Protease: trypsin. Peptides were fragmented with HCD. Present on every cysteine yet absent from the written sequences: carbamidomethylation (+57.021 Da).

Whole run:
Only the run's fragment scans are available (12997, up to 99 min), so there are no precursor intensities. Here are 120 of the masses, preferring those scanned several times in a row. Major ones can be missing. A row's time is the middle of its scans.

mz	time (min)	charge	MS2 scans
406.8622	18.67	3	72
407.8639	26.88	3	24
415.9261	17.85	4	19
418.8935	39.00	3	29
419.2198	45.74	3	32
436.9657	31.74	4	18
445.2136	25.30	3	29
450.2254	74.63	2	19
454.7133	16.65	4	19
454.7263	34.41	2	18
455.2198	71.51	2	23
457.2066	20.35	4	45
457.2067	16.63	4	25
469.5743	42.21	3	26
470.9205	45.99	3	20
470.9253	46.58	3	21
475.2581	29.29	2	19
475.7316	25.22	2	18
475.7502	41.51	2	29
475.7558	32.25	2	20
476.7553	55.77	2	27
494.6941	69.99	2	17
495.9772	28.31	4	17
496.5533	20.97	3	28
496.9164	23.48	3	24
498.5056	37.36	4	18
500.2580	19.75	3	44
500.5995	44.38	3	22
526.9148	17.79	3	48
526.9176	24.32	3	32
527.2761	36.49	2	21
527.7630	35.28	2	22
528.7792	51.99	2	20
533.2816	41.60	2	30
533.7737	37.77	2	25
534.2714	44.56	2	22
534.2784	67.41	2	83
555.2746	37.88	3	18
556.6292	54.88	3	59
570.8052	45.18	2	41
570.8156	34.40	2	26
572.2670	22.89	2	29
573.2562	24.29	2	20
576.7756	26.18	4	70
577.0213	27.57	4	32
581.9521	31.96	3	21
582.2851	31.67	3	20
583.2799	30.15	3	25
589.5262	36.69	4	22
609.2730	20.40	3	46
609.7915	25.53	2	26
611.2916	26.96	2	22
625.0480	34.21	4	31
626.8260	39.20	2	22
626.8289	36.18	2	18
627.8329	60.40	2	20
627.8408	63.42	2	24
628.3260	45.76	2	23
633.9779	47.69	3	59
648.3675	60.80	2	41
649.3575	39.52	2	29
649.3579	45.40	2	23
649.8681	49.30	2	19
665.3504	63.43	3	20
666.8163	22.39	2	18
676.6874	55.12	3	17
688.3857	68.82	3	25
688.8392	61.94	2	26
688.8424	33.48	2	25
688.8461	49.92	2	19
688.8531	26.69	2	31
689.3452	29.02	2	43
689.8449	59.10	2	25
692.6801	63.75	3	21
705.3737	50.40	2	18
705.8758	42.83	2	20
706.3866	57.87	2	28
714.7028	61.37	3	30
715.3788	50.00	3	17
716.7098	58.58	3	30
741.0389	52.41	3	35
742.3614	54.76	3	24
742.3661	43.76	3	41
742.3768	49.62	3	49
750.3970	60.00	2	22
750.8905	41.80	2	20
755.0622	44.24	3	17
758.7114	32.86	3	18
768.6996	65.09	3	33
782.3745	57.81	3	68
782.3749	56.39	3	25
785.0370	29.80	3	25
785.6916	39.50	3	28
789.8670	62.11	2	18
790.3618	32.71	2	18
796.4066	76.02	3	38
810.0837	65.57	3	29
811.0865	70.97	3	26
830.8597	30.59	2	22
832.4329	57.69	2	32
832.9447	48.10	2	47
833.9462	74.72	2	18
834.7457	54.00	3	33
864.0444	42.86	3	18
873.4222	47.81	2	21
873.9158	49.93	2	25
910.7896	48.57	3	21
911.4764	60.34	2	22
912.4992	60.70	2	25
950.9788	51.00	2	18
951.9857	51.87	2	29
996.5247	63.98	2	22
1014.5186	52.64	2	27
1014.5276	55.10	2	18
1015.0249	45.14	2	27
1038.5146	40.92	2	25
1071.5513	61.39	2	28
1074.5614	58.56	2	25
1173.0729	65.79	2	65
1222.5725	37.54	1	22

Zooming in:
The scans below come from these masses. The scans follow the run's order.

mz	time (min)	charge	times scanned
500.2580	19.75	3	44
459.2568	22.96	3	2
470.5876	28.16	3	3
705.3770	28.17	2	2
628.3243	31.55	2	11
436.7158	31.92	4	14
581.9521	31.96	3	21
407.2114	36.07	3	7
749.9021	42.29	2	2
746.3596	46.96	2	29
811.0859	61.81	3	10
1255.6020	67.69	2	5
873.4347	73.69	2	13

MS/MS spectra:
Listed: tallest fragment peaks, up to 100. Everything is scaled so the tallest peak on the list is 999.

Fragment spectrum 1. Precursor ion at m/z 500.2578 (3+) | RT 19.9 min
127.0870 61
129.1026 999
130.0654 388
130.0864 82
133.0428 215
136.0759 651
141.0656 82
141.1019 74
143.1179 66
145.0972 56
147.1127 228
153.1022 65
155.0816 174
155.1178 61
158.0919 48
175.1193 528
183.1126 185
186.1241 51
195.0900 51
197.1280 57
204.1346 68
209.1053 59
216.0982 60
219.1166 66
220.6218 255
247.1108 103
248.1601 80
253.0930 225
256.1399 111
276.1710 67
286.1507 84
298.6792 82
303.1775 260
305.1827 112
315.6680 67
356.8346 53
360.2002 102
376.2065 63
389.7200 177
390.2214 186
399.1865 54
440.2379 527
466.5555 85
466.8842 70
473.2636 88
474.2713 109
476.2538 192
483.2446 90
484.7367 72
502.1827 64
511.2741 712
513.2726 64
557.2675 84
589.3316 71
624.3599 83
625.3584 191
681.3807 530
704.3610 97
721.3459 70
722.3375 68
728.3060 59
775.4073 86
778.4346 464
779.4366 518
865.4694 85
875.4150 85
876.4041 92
Best match: KVM(+15.99)VCSPGLAHQR (almost certain)
Peaks accounted for:
133.0428,imm(C(cam))
158.0919,y1-NH3
175.1193,y1
220.6218,y3++
256.1399,y4++
286.1507,y2-NH3
303.1775,y2
389.7200,y7++
440.2379,y3
474.2713,b4
511.2741,y4
624.3599,y5
681.3807,y6
721.3459,b6
778.4346,y7
865.4694,y8
875.4150,b8

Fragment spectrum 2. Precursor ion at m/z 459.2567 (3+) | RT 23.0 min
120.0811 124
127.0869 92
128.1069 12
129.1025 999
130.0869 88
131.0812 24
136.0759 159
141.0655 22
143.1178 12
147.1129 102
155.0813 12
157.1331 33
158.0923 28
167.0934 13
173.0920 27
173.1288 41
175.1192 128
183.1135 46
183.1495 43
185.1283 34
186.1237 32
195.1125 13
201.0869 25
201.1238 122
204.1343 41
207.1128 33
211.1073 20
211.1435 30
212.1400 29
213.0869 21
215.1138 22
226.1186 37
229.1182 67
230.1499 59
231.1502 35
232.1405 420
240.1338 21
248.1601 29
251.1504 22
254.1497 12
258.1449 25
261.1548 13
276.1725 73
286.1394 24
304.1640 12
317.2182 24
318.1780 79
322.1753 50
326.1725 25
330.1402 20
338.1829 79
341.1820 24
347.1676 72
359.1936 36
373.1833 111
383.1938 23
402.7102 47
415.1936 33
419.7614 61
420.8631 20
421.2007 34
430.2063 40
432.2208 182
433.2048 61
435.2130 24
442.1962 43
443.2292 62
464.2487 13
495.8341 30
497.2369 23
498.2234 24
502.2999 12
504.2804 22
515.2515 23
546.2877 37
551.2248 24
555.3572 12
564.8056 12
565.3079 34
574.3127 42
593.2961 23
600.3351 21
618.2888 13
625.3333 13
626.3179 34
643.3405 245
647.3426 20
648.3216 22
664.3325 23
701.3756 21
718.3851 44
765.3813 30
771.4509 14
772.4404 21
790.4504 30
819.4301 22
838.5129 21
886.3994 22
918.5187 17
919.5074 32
Best match: TKEVFKPLDGNK (almost certain)
Peaks accounted for:
120.0811,imm(F)
129.1025,y1-H2O
130.0869,y1-NH3
131.0812,y2++
147.1129,y1
212.1400,b2-H2O
230.1499,b2
261.1548,y2
286.1394,internal LDG
318.1780,y3
322.1753,y6++
326.1725,internal PLD
341.1820,b3-H2O
359.1936,b3
383.1938,internal PLDG
415.1936,y4-H2O
433.2048,y4
497.2369,internal PLDGN
504.2804,internal KEVF
546.2877,y5
564.8056,y10-H2O++
625.3333,y6-H2O
626.3179,y6-NH3
643.3405,y6

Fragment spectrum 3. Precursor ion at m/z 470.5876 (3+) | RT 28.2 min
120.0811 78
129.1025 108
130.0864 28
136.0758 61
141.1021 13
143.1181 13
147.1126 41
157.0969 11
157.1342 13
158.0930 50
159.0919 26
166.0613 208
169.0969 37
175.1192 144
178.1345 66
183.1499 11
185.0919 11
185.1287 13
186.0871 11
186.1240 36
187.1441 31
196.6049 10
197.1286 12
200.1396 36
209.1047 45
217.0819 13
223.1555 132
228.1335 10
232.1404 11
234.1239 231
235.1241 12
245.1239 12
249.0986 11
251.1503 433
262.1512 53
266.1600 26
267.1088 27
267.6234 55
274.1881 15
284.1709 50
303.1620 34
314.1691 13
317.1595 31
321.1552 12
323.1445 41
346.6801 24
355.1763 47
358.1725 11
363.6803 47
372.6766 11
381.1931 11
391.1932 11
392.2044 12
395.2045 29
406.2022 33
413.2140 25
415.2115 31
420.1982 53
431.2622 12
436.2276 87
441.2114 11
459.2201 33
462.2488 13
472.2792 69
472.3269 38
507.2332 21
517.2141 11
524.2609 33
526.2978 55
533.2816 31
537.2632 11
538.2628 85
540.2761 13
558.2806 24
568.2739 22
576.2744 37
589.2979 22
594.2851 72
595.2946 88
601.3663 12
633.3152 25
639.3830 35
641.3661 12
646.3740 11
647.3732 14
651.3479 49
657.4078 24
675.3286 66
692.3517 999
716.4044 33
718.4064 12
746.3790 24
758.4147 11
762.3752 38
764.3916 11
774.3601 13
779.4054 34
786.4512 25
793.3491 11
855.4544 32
Best match: AHNIPIAVGTSSSR (highly likely)
Peaks accounted for:
158.0930,y1-NH3
175.1192,y1
209.1047,b2
245.1239,y2-NH3
262.1512,y2
323.1445,b3
436.2276,b4
533.2816,b5
537.2632,y5
576.2744,y6-H2O
594.2851,y6
646.3740,b6
746.3790,y8-H2O
764.3916,y8

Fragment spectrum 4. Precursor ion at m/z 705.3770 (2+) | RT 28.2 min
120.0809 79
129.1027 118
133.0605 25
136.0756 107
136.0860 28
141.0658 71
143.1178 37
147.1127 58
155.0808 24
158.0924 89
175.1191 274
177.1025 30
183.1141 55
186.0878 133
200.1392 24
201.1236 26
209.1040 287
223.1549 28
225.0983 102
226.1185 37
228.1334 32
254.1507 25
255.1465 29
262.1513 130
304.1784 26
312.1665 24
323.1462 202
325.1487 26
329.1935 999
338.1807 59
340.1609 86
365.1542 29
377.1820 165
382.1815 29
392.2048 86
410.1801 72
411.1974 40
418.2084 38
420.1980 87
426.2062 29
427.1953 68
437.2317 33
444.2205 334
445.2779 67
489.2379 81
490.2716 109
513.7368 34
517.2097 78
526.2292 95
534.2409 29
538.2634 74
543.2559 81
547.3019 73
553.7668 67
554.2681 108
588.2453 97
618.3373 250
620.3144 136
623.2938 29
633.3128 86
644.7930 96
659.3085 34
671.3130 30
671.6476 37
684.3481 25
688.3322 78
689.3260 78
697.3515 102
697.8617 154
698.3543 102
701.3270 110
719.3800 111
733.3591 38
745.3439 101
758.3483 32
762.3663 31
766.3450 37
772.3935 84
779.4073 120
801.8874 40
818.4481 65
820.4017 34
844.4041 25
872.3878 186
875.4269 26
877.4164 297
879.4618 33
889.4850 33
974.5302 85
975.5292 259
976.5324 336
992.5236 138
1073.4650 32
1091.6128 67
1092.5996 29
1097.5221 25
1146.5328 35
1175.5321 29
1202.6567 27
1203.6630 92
Best match: none found

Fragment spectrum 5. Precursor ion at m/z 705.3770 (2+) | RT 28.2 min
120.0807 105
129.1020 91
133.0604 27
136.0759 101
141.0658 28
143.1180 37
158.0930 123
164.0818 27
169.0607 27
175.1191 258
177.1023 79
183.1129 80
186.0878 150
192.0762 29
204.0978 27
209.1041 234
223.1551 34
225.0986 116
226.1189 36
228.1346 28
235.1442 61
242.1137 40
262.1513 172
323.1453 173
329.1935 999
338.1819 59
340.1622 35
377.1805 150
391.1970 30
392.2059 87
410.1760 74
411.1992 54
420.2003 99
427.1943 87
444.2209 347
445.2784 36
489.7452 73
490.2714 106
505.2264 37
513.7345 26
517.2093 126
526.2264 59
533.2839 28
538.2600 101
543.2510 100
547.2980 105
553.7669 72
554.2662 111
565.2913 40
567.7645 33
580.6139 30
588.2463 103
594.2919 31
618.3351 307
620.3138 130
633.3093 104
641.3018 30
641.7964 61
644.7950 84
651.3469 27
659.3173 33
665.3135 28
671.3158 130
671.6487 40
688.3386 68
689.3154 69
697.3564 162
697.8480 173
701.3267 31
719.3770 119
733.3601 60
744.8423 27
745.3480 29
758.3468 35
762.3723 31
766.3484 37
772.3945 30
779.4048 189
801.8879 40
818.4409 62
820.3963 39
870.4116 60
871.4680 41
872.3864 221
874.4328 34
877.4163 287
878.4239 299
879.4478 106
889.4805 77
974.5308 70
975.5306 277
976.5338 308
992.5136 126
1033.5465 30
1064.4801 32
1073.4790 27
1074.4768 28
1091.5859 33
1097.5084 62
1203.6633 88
Same neutral mass as scan 3, in a different charge state and at about the same time. Shared peaks include that scan's b2, b3, b5, y1, y2 and y6.
Best match: AHNIPIAVGTSSSR (highly likely)
Peaks accounted for:
158.0930,y1-NH3
175.1191,y1
209.1041,b2
262.1513,y2
323.1453,b3
533.2839,b5
594.2919,y6
974.5308,b10

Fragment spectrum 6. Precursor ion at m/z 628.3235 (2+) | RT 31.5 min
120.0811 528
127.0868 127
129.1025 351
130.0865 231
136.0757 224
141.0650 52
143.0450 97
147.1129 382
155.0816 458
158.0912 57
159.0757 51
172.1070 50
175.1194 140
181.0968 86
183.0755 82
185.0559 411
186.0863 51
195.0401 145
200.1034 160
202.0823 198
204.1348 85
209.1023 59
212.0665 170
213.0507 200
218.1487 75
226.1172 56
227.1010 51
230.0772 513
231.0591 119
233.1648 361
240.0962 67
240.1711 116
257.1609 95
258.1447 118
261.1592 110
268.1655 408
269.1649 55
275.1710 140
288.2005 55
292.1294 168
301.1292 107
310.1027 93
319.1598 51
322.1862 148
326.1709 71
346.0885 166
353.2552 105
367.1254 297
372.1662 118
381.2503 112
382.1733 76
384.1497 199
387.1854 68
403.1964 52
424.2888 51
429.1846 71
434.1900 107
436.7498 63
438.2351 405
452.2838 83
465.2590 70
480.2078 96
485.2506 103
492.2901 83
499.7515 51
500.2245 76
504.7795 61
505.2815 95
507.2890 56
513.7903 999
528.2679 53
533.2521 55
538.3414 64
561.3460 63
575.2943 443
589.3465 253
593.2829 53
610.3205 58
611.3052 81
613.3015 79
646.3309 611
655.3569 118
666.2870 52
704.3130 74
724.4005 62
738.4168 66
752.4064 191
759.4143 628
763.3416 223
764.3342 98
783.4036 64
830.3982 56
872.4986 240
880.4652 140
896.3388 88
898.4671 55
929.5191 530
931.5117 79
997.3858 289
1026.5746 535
Best match: DNPGLLAHYQK (almost certain)
Peaks accounted for:
127.0868,internal PG-CO
129.1025,y1-H2O
130.0865,y1-NH3
136.0757,imm(Y)
147.1129,y1
155.0816,internal PG
202.0823,a2
209.1023,internal AH
212.0665,b2-H2O
213.0507,b2-NH3
230.0772,b2
257.1609,y2-H2O
258.1447,y2-NH3
268.1655,internal PGL
275.1710,y2
292.1294,internal YQ
301.1292,internal HY
310.1027,b3-NH3
322.1862,internal LAH
367.1254,b4-NH3
372.1662,internal AHY
381.2503,internal PGLL
384.1497,b4
429.1846,internal HYQ
436.7498,y7++
438.2351,y3
452.2838,internal PGLLA
465.2590,y8++
480.2078,b5-NH3
485.2506,internal LAHY
500.2245,internal AHYQ
505.2815,y9-NH3++
513.7903,y9++
575.2943,y4
589.3465,internal PGLLAH
610.3205,b6
646.3309,y5
759.4143,y6
872.4986,y7
929.5191,y8
1026.5746,y9

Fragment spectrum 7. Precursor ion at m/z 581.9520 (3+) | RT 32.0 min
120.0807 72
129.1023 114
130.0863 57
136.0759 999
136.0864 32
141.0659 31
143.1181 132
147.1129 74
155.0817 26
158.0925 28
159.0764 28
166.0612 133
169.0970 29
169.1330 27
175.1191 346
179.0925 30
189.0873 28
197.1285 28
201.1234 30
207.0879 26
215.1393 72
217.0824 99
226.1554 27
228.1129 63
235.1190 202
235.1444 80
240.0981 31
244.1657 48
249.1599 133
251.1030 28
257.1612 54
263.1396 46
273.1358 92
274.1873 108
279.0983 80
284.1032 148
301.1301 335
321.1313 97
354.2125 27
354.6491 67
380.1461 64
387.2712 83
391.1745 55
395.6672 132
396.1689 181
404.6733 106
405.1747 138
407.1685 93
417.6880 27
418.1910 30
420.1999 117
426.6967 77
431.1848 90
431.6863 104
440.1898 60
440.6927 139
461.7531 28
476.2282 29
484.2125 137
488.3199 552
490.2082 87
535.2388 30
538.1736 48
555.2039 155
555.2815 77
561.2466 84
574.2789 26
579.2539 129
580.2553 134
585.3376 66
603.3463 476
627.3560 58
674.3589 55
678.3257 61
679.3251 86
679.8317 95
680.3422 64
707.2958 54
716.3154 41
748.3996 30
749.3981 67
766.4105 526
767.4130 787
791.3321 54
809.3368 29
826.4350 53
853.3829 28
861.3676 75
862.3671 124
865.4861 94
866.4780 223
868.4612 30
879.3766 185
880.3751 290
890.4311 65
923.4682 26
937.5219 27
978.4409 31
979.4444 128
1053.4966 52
Best match: YHPHGDTAVYDTIVR (almost certain)
Peaks accounted for:
136.0759,imm(Y)
158.0925,y1-NH3
175.1191,y1
189.0873,internal DT-CO
197.1285,internal TI-H2O
215.1393,internal TI
217.0824,internal DT
235.1190,internal HP
235.1444,internal VY-CO
251.1030,internal YD-CO
257.1612,y2-NH3
263.1396,internal VY
273.1358,a2
274.1873,y2
279.0983,internal YD
301.1301,b2
380.1461,internal YDT
387.2712,y3
395.6672,b7-H2O++
404.6733,b7++
407.1685,internal PHGD
431.1848,b8-H2O++
440.1898,b8++
488.3199,y4
535.2388,b4
579.2539,internal PHGDTA
585.3376,y5-H2O
603.3463,y5
707.2958,b6
748.3996,y6-H2O
766.4105,y6
861.3676,b8-H2O
865.4861,y7
879.3766,b8
978.4409,b9

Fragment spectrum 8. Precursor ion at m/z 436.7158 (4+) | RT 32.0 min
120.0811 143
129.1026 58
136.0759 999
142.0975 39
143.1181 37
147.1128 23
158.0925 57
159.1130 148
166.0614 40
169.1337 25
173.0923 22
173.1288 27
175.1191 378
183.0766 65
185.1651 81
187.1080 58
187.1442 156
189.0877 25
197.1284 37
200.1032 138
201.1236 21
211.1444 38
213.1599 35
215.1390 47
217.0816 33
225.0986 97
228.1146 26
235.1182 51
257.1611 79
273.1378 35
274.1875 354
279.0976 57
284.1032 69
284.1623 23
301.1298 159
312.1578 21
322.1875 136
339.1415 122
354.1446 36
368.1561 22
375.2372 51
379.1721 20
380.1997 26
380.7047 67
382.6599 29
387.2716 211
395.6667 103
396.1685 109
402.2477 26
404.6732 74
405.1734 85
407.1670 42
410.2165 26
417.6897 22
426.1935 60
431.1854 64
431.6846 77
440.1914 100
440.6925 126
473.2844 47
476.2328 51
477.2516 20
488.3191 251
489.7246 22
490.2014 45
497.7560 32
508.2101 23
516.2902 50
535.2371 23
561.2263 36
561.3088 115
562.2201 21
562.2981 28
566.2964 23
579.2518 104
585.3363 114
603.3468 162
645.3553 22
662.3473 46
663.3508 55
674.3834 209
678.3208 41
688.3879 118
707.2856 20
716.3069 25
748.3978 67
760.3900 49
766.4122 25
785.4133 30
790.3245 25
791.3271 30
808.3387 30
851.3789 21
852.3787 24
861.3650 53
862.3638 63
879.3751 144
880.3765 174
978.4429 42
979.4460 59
The same neutral mass as scan 7, at another charge and at about the same time. Shared peaks include scan 7's b8++, b9, y1, y2, y3, y4, y5 and y6.
Best match: YHPHGDTAVYDTIVR (almost certain)
Peaks accounted for:
136.0759,imm(Y)
158.0925,y1-NH3
173.0923,internal TA
175.1191,y1
185.1651,internal IV-CO
187.1442,internal TI-CO
189.0877,internal DT-CO
197.1284,internal TI-H2O
213.1599,internal IV
215.1390,internal TI
217.0816,internal DT
235.1182,internal HP
257.1611,y2-NH3
273.1378,a2
274.1875,y2
279.0976,internal YD
301.1298,b2
354.1446,b6++
387.2716,y3
395.6667,b7-H2O++
404.6732,b7++
407.1670,internal PHGD
431.1854,b8-H2O++
440.1914,b8++
488.3191,y4
489.7246,b9++
535.2371,b4
579.2518,internal PHGDTA
585.3363,y5-H2O
603.3468,y5
707.2856,b6
748.3978,y6-H2O
766.4122,y6
790.3245,b7-H2O
808.3387,b7
851.3789,a8
861.3650,b8-H2O
879.3751,b8
978.4429,b9

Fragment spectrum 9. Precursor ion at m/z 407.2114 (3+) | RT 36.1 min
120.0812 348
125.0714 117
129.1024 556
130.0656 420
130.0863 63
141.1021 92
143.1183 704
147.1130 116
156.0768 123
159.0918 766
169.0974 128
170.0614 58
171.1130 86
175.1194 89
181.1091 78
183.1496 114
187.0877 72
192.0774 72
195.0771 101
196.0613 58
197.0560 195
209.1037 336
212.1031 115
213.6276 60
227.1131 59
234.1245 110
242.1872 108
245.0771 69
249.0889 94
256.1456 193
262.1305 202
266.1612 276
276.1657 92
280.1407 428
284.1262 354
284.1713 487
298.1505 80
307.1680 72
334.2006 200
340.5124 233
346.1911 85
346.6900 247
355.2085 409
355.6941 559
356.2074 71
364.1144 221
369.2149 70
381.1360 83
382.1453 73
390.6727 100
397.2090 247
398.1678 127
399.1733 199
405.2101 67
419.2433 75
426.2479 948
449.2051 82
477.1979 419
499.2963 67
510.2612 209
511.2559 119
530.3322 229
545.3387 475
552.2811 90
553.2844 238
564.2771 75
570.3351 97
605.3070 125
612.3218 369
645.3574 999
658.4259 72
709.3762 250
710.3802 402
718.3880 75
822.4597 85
Best match: NPADLPWAAHK (almost certain)
Peaks accounted for:
129.1024,y1-H2O
130.0863,y1-NH3
147.1130,y1
159.0918,imm(W)
195.0771,b2-NH3
212.1031,b2
213.6276,y4++
266.1612,y2-H2O
280.1407,internal AAH
284.1262,internal PAD
284.1713,y2
298.1505,y5-NH3++
355.2085,y3
381.1360,b4-NH3
397.2090,internal PADL
398.1678,b4
426.2479,y4
511.2559,b5
553.2844,y10++
612.3218,y5
709.3762,y6
822.4597,y7

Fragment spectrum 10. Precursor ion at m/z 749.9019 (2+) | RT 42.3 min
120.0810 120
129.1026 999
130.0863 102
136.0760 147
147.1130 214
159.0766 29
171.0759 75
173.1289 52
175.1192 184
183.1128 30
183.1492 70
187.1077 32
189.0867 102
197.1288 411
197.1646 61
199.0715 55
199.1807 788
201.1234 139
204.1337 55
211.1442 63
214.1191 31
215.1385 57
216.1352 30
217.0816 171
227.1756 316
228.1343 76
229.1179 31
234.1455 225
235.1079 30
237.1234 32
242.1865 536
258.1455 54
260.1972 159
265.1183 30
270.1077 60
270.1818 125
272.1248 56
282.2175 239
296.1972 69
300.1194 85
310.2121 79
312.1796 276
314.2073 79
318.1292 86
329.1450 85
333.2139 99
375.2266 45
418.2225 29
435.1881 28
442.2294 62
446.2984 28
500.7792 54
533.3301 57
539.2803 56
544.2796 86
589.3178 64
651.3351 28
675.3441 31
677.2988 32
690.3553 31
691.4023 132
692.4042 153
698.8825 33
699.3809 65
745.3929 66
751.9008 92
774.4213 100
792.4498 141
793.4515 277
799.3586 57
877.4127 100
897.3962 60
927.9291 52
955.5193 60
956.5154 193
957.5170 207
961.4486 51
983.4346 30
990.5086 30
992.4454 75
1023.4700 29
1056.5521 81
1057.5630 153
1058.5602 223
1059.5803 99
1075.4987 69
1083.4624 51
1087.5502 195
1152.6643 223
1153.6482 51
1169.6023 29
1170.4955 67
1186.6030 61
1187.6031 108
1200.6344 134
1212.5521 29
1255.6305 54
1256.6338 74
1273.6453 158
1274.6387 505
Best match: LLSETYTGTSIVSK (almost certain)
Peaks accounted for:
129.1026,y1-H2O
130.0863,y1-NH3
136.0760,imm(Y)
147.1130,y1
199.1807,a2
216.1352,y2-H2O
227.1756,b2
234.1455,y2
296.1972,b3-H2O
300.1194,internal SET-H2O
314.2073,b3
318.1292,internal SET
333.2139,y3
446.2984,y4
533.3301,y5
691.4023,y7
792.4498,y8
955.5193,y9
1056.5521,y10

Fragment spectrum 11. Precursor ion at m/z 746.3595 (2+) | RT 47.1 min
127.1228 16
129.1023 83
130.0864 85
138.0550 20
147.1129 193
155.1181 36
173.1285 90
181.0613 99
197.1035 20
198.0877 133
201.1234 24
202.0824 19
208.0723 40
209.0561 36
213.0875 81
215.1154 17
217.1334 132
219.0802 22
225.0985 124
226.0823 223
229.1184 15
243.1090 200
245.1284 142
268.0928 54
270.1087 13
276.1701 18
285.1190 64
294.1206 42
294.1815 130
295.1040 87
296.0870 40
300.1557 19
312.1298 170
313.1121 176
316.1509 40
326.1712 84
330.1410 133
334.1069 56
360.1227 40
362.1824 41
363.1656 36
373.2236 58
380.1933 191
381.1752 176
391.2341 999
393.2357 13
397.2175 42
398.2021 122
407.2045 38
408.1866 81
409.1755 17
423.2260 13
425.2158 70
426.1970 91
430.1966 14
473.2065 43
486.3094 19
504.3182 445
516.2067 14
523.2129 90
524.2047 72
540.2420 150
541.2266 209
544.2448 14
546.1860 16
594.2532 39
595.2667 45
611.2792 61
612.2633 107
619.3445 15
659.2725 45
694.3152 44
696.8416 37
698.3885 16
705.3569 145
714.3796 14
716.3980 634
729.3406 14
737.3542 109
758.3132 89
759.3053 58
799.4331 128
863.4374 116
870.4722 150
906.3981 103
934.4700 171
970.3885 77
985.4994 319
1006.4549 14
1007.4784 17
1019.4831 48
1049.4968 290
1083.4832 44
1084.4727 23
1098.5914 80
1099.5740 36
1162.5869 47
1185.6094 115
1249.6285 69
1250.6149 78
Best match: QNSIDAM(+15.99)PDLPFK (almost certain)
Peaks accounted for:
129.1023,y1-H2O
130.0864,y1-NH3
147.1129,y1
173.1285,internal SI-CO
201.1234,internal SI
202.0824,internal NS
213.0875,internal PD
215.1154,a2
217.1334,internal PF-CO
219.0802,internal AM(+15.99)
225.0985,b2-H2O
226.0823,b2-NH3
229.1184,internal ID
243.1090,b2
245.1284,internal PF
276.1701,y2-H2O
294.1815,y2
300.1557,internal IDA
312.1298,b3-H2O
313.1121,b3-NH3
316.1509,internal SID
326.1712,internal PDL
330.1410,b3
334.1069,internal DAM(+15.99)
360.1227,internal M(+15.99)PD
373.2236,y3-H2O
391.2341,y3
423.2260,internal PDLP
425.2158,b4-H2O
426.1970,b4-NH3
430.1966,internal NSID
473.2065,internal M(+15.99)PDL
486.3094,y4-H2O
504.3182,y4
540.2420,b5-H2O
541.2266,b5-NH3
611.2792,b6-H2O
612.2633,b6-NH3
619.3445,y5
698.3885,y6-H2O
716.3980,y6
737.3542,parent-H2O++
758.3132,b7-H2O
759.3053,b7-NH3
799.4331,y7-CH4SO
863.4374,y7
870.4722,y8-CH4SO
934.4700,y8
970.3885,b9-H2O
985.4994,y9-CH4SO
1049.4968,y9
1083.4832,b10-H2O
1162.5869,y10
1185.6094,y11-CH4SO

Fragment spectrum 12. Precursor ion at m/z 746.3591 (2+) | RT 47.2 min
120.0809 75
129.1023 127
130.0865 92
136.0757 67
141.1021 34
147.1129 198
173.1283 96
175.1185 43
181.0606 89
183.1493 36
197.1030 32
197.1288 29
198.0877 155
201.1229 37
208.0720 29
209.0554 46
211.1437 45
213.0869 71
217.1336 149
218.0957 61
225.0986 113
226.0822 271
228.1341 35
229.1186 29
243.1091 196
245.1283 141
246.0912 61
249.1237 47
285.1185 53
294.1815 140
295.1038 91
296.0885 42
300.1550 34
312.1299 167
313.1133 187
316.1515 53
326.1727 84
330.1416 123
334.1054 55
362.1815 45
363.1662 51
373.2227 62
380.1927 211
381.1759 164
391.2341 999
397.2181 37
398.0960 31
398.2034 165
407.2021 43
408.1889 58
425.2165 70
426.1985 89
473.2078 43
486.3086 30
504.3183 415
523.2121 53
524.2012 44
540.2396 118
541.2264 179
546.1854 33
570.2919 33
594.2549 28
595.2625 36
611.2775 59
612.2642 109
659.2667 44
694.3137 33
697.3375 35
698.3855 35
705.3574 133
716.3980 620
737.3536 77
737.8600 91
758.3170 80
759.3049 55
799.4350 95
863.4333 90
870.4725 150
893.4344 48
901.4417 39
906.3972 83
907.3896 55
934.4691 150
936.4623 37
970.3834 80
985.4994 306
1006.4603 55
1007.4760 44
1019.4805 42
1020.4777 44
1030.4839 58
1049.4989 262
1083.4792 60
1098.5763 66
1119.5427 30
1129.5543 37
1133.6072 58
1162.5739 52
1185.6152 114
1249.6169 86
The same precursor as scan 11 and at about the same time. Shared peaks include scan 11's y2, y3, y4, y6, y7, y8, y9 and y10.
Best match: QNSIDAM(+15.99)PDLPFK (almost certain)
Peaks accounted for:
120.0809,imm(F)
129.1023,y1-H2O
130.0865,y1-NH3
147.1129,y1
173.1283,internal SI-CO
183.1493,internal LP-CO
201.1229,internal SI
211.1437,internal LP
213.0869,internal PD
217.1336,internal PF-CO
225.0986,b2-H2O
226.0822,b2-NH3
229.1186,internal ID
243.1091,b2
245.1283,internal PF
294.1815,y2
300.1550,internal IDA
312.1299,b3-H2O
313.1133,b3-NH3
316.1515,internal SID
326.1727,internal PDL
330.1416,b3
334.1054,internal DAM(+15.99)
373.2227,y3-H2O
391.2341,y3
425.2165,b4-H2O
426.1985,b4-NH3
473.2078,internal M(+15.99)PDL
486.3086,y4-H2O
504.3183,y4
540.2396,b5-H2O
541.2264,b5-NH3
570.2919,internal PDLPF
611.2775,b6-H2O
612.2642,b6-NH3
698.3855,y6-H2O
716.3980,y6
737.3536,parent-H2O++
737.8600,parent-H2O++ 13C
758.3170,b7-H2O
759.3049,b7-NH3
799.4350,y7-CH4SO
863.4333,y7
870.4725,y8-CH4SO
934.4691,y8
985.4994,y9-CH4SO
1049.4989,y9
1083.4792,b10-H2O
1098.5763,y10-CH4SO
1162.5739,y10
1185.6152,y11-CH4SO
1249.6169,y11

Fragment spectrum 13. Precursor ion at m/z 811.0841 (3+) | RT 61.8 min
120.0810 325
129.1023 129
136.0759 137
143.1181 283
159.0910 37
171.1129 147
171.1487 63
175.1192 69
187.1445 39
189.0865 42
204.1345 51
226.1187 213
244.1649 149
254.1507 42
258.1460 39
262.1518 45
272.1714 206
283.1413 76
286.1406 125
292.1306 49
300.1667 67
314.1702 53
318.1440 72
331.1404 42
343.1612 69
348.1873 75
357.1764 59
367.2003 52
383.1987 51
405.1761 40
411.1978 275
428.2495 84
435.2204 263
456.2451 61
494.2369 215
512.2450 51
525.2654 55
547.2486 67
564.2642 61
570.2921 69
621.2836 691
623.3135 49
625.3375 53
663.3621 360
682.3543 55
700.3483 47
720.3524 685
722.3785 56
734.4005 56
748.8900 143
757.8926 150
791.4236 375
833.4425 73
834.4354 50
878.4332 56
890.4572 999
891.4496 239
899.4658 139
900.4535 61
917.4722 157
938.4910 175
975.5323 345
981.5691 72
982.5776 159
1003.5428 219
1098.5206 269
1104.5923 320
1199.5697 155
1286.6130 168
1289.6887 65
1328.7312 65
Best match: AVDGINFSLPQGQTLGIVGESGSGK (almost certain)
Peaks accounted for:
120.0810,imm(F)
129.1023,y1-H2O
143.1181,a2
171.1129,b2
204.1345,y2
226.1187,internal PQ
258.1460,a3
283.1413,internal PQG
286.1406,b3
343.1612,b4
348.1873,y4
411.1978,internal PQGQ
428.2495,a5
435.2204,y5
456.2451,b5
512.2450,internal PQGQT
564.2642,y6
570.2921,b6
621.2836,y7
720.3524,y8
748.8900,y16-H2O++
757.8926,y16++
833.4425,y9
890.4572,y10
899.4658,b9-H2O
900.4535,b9-NH3
917.4722,b9
1003.5428,y11
1104.5923,y12

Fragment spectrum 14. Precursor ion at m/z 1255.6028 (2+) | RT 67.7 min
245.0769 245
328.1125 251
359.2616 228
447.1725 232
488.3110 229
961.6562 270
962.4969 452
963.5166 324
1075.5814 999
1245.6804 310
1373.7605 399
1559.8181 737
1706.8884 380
Best match: DETETDLFGEQAVLCGGTVELVK (highly likely)
Peaks accounted for:
245.0769,b2
328.1125,b3-H2O
359.2616,y3
447.1725,internal TETD
488.3110,y4
962.4969,y9
1075.5814,y10
1245.6804,y12
1373.7605,y13
1559.8181,y15
1706.8884,y16

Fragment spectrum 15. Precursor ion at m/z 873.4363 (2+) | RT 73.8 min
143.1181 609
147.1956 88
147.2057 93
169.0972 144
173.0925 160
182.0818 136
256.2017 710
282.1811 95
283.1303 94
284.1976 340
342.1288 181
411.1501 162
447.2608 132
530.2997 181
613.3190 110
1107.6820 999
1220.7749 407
Best match: VTFVGFENVENVKTY (about even)
Peaks accounted for:
182.0818,y1
283.1303,y2
447.2608,b4

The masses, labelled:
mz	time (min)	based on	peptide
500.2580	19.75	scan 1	KVM(+15.99)VCSPGLAHQR
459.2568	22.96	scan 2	TKEVFKPLDGNK
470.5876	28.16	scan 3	AHNIPIAVGTSSSR
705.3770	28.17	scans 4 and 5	AHNIPIAVGTSSSR
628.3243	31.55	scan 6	DNPGLLAHYQK
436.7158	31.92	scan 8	YHPHGDTAVYDTIVR
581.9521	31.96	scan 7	YHPHGDTAVYDTIVR
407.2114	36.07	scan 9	NPADLPWAAHK
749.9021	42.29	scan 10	LLSETYTGTSIVSK
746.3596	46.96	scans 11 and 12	QNSIDAM(+15.99)PDLPFK
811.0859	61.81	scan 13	AVDGINFSLPQGQTLGIVGESGSGK
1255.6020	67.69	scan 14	DETETDLFGEQAVLCGGTVELVK
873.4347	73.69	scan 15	VTFVGFENVENVKTY (uncertain)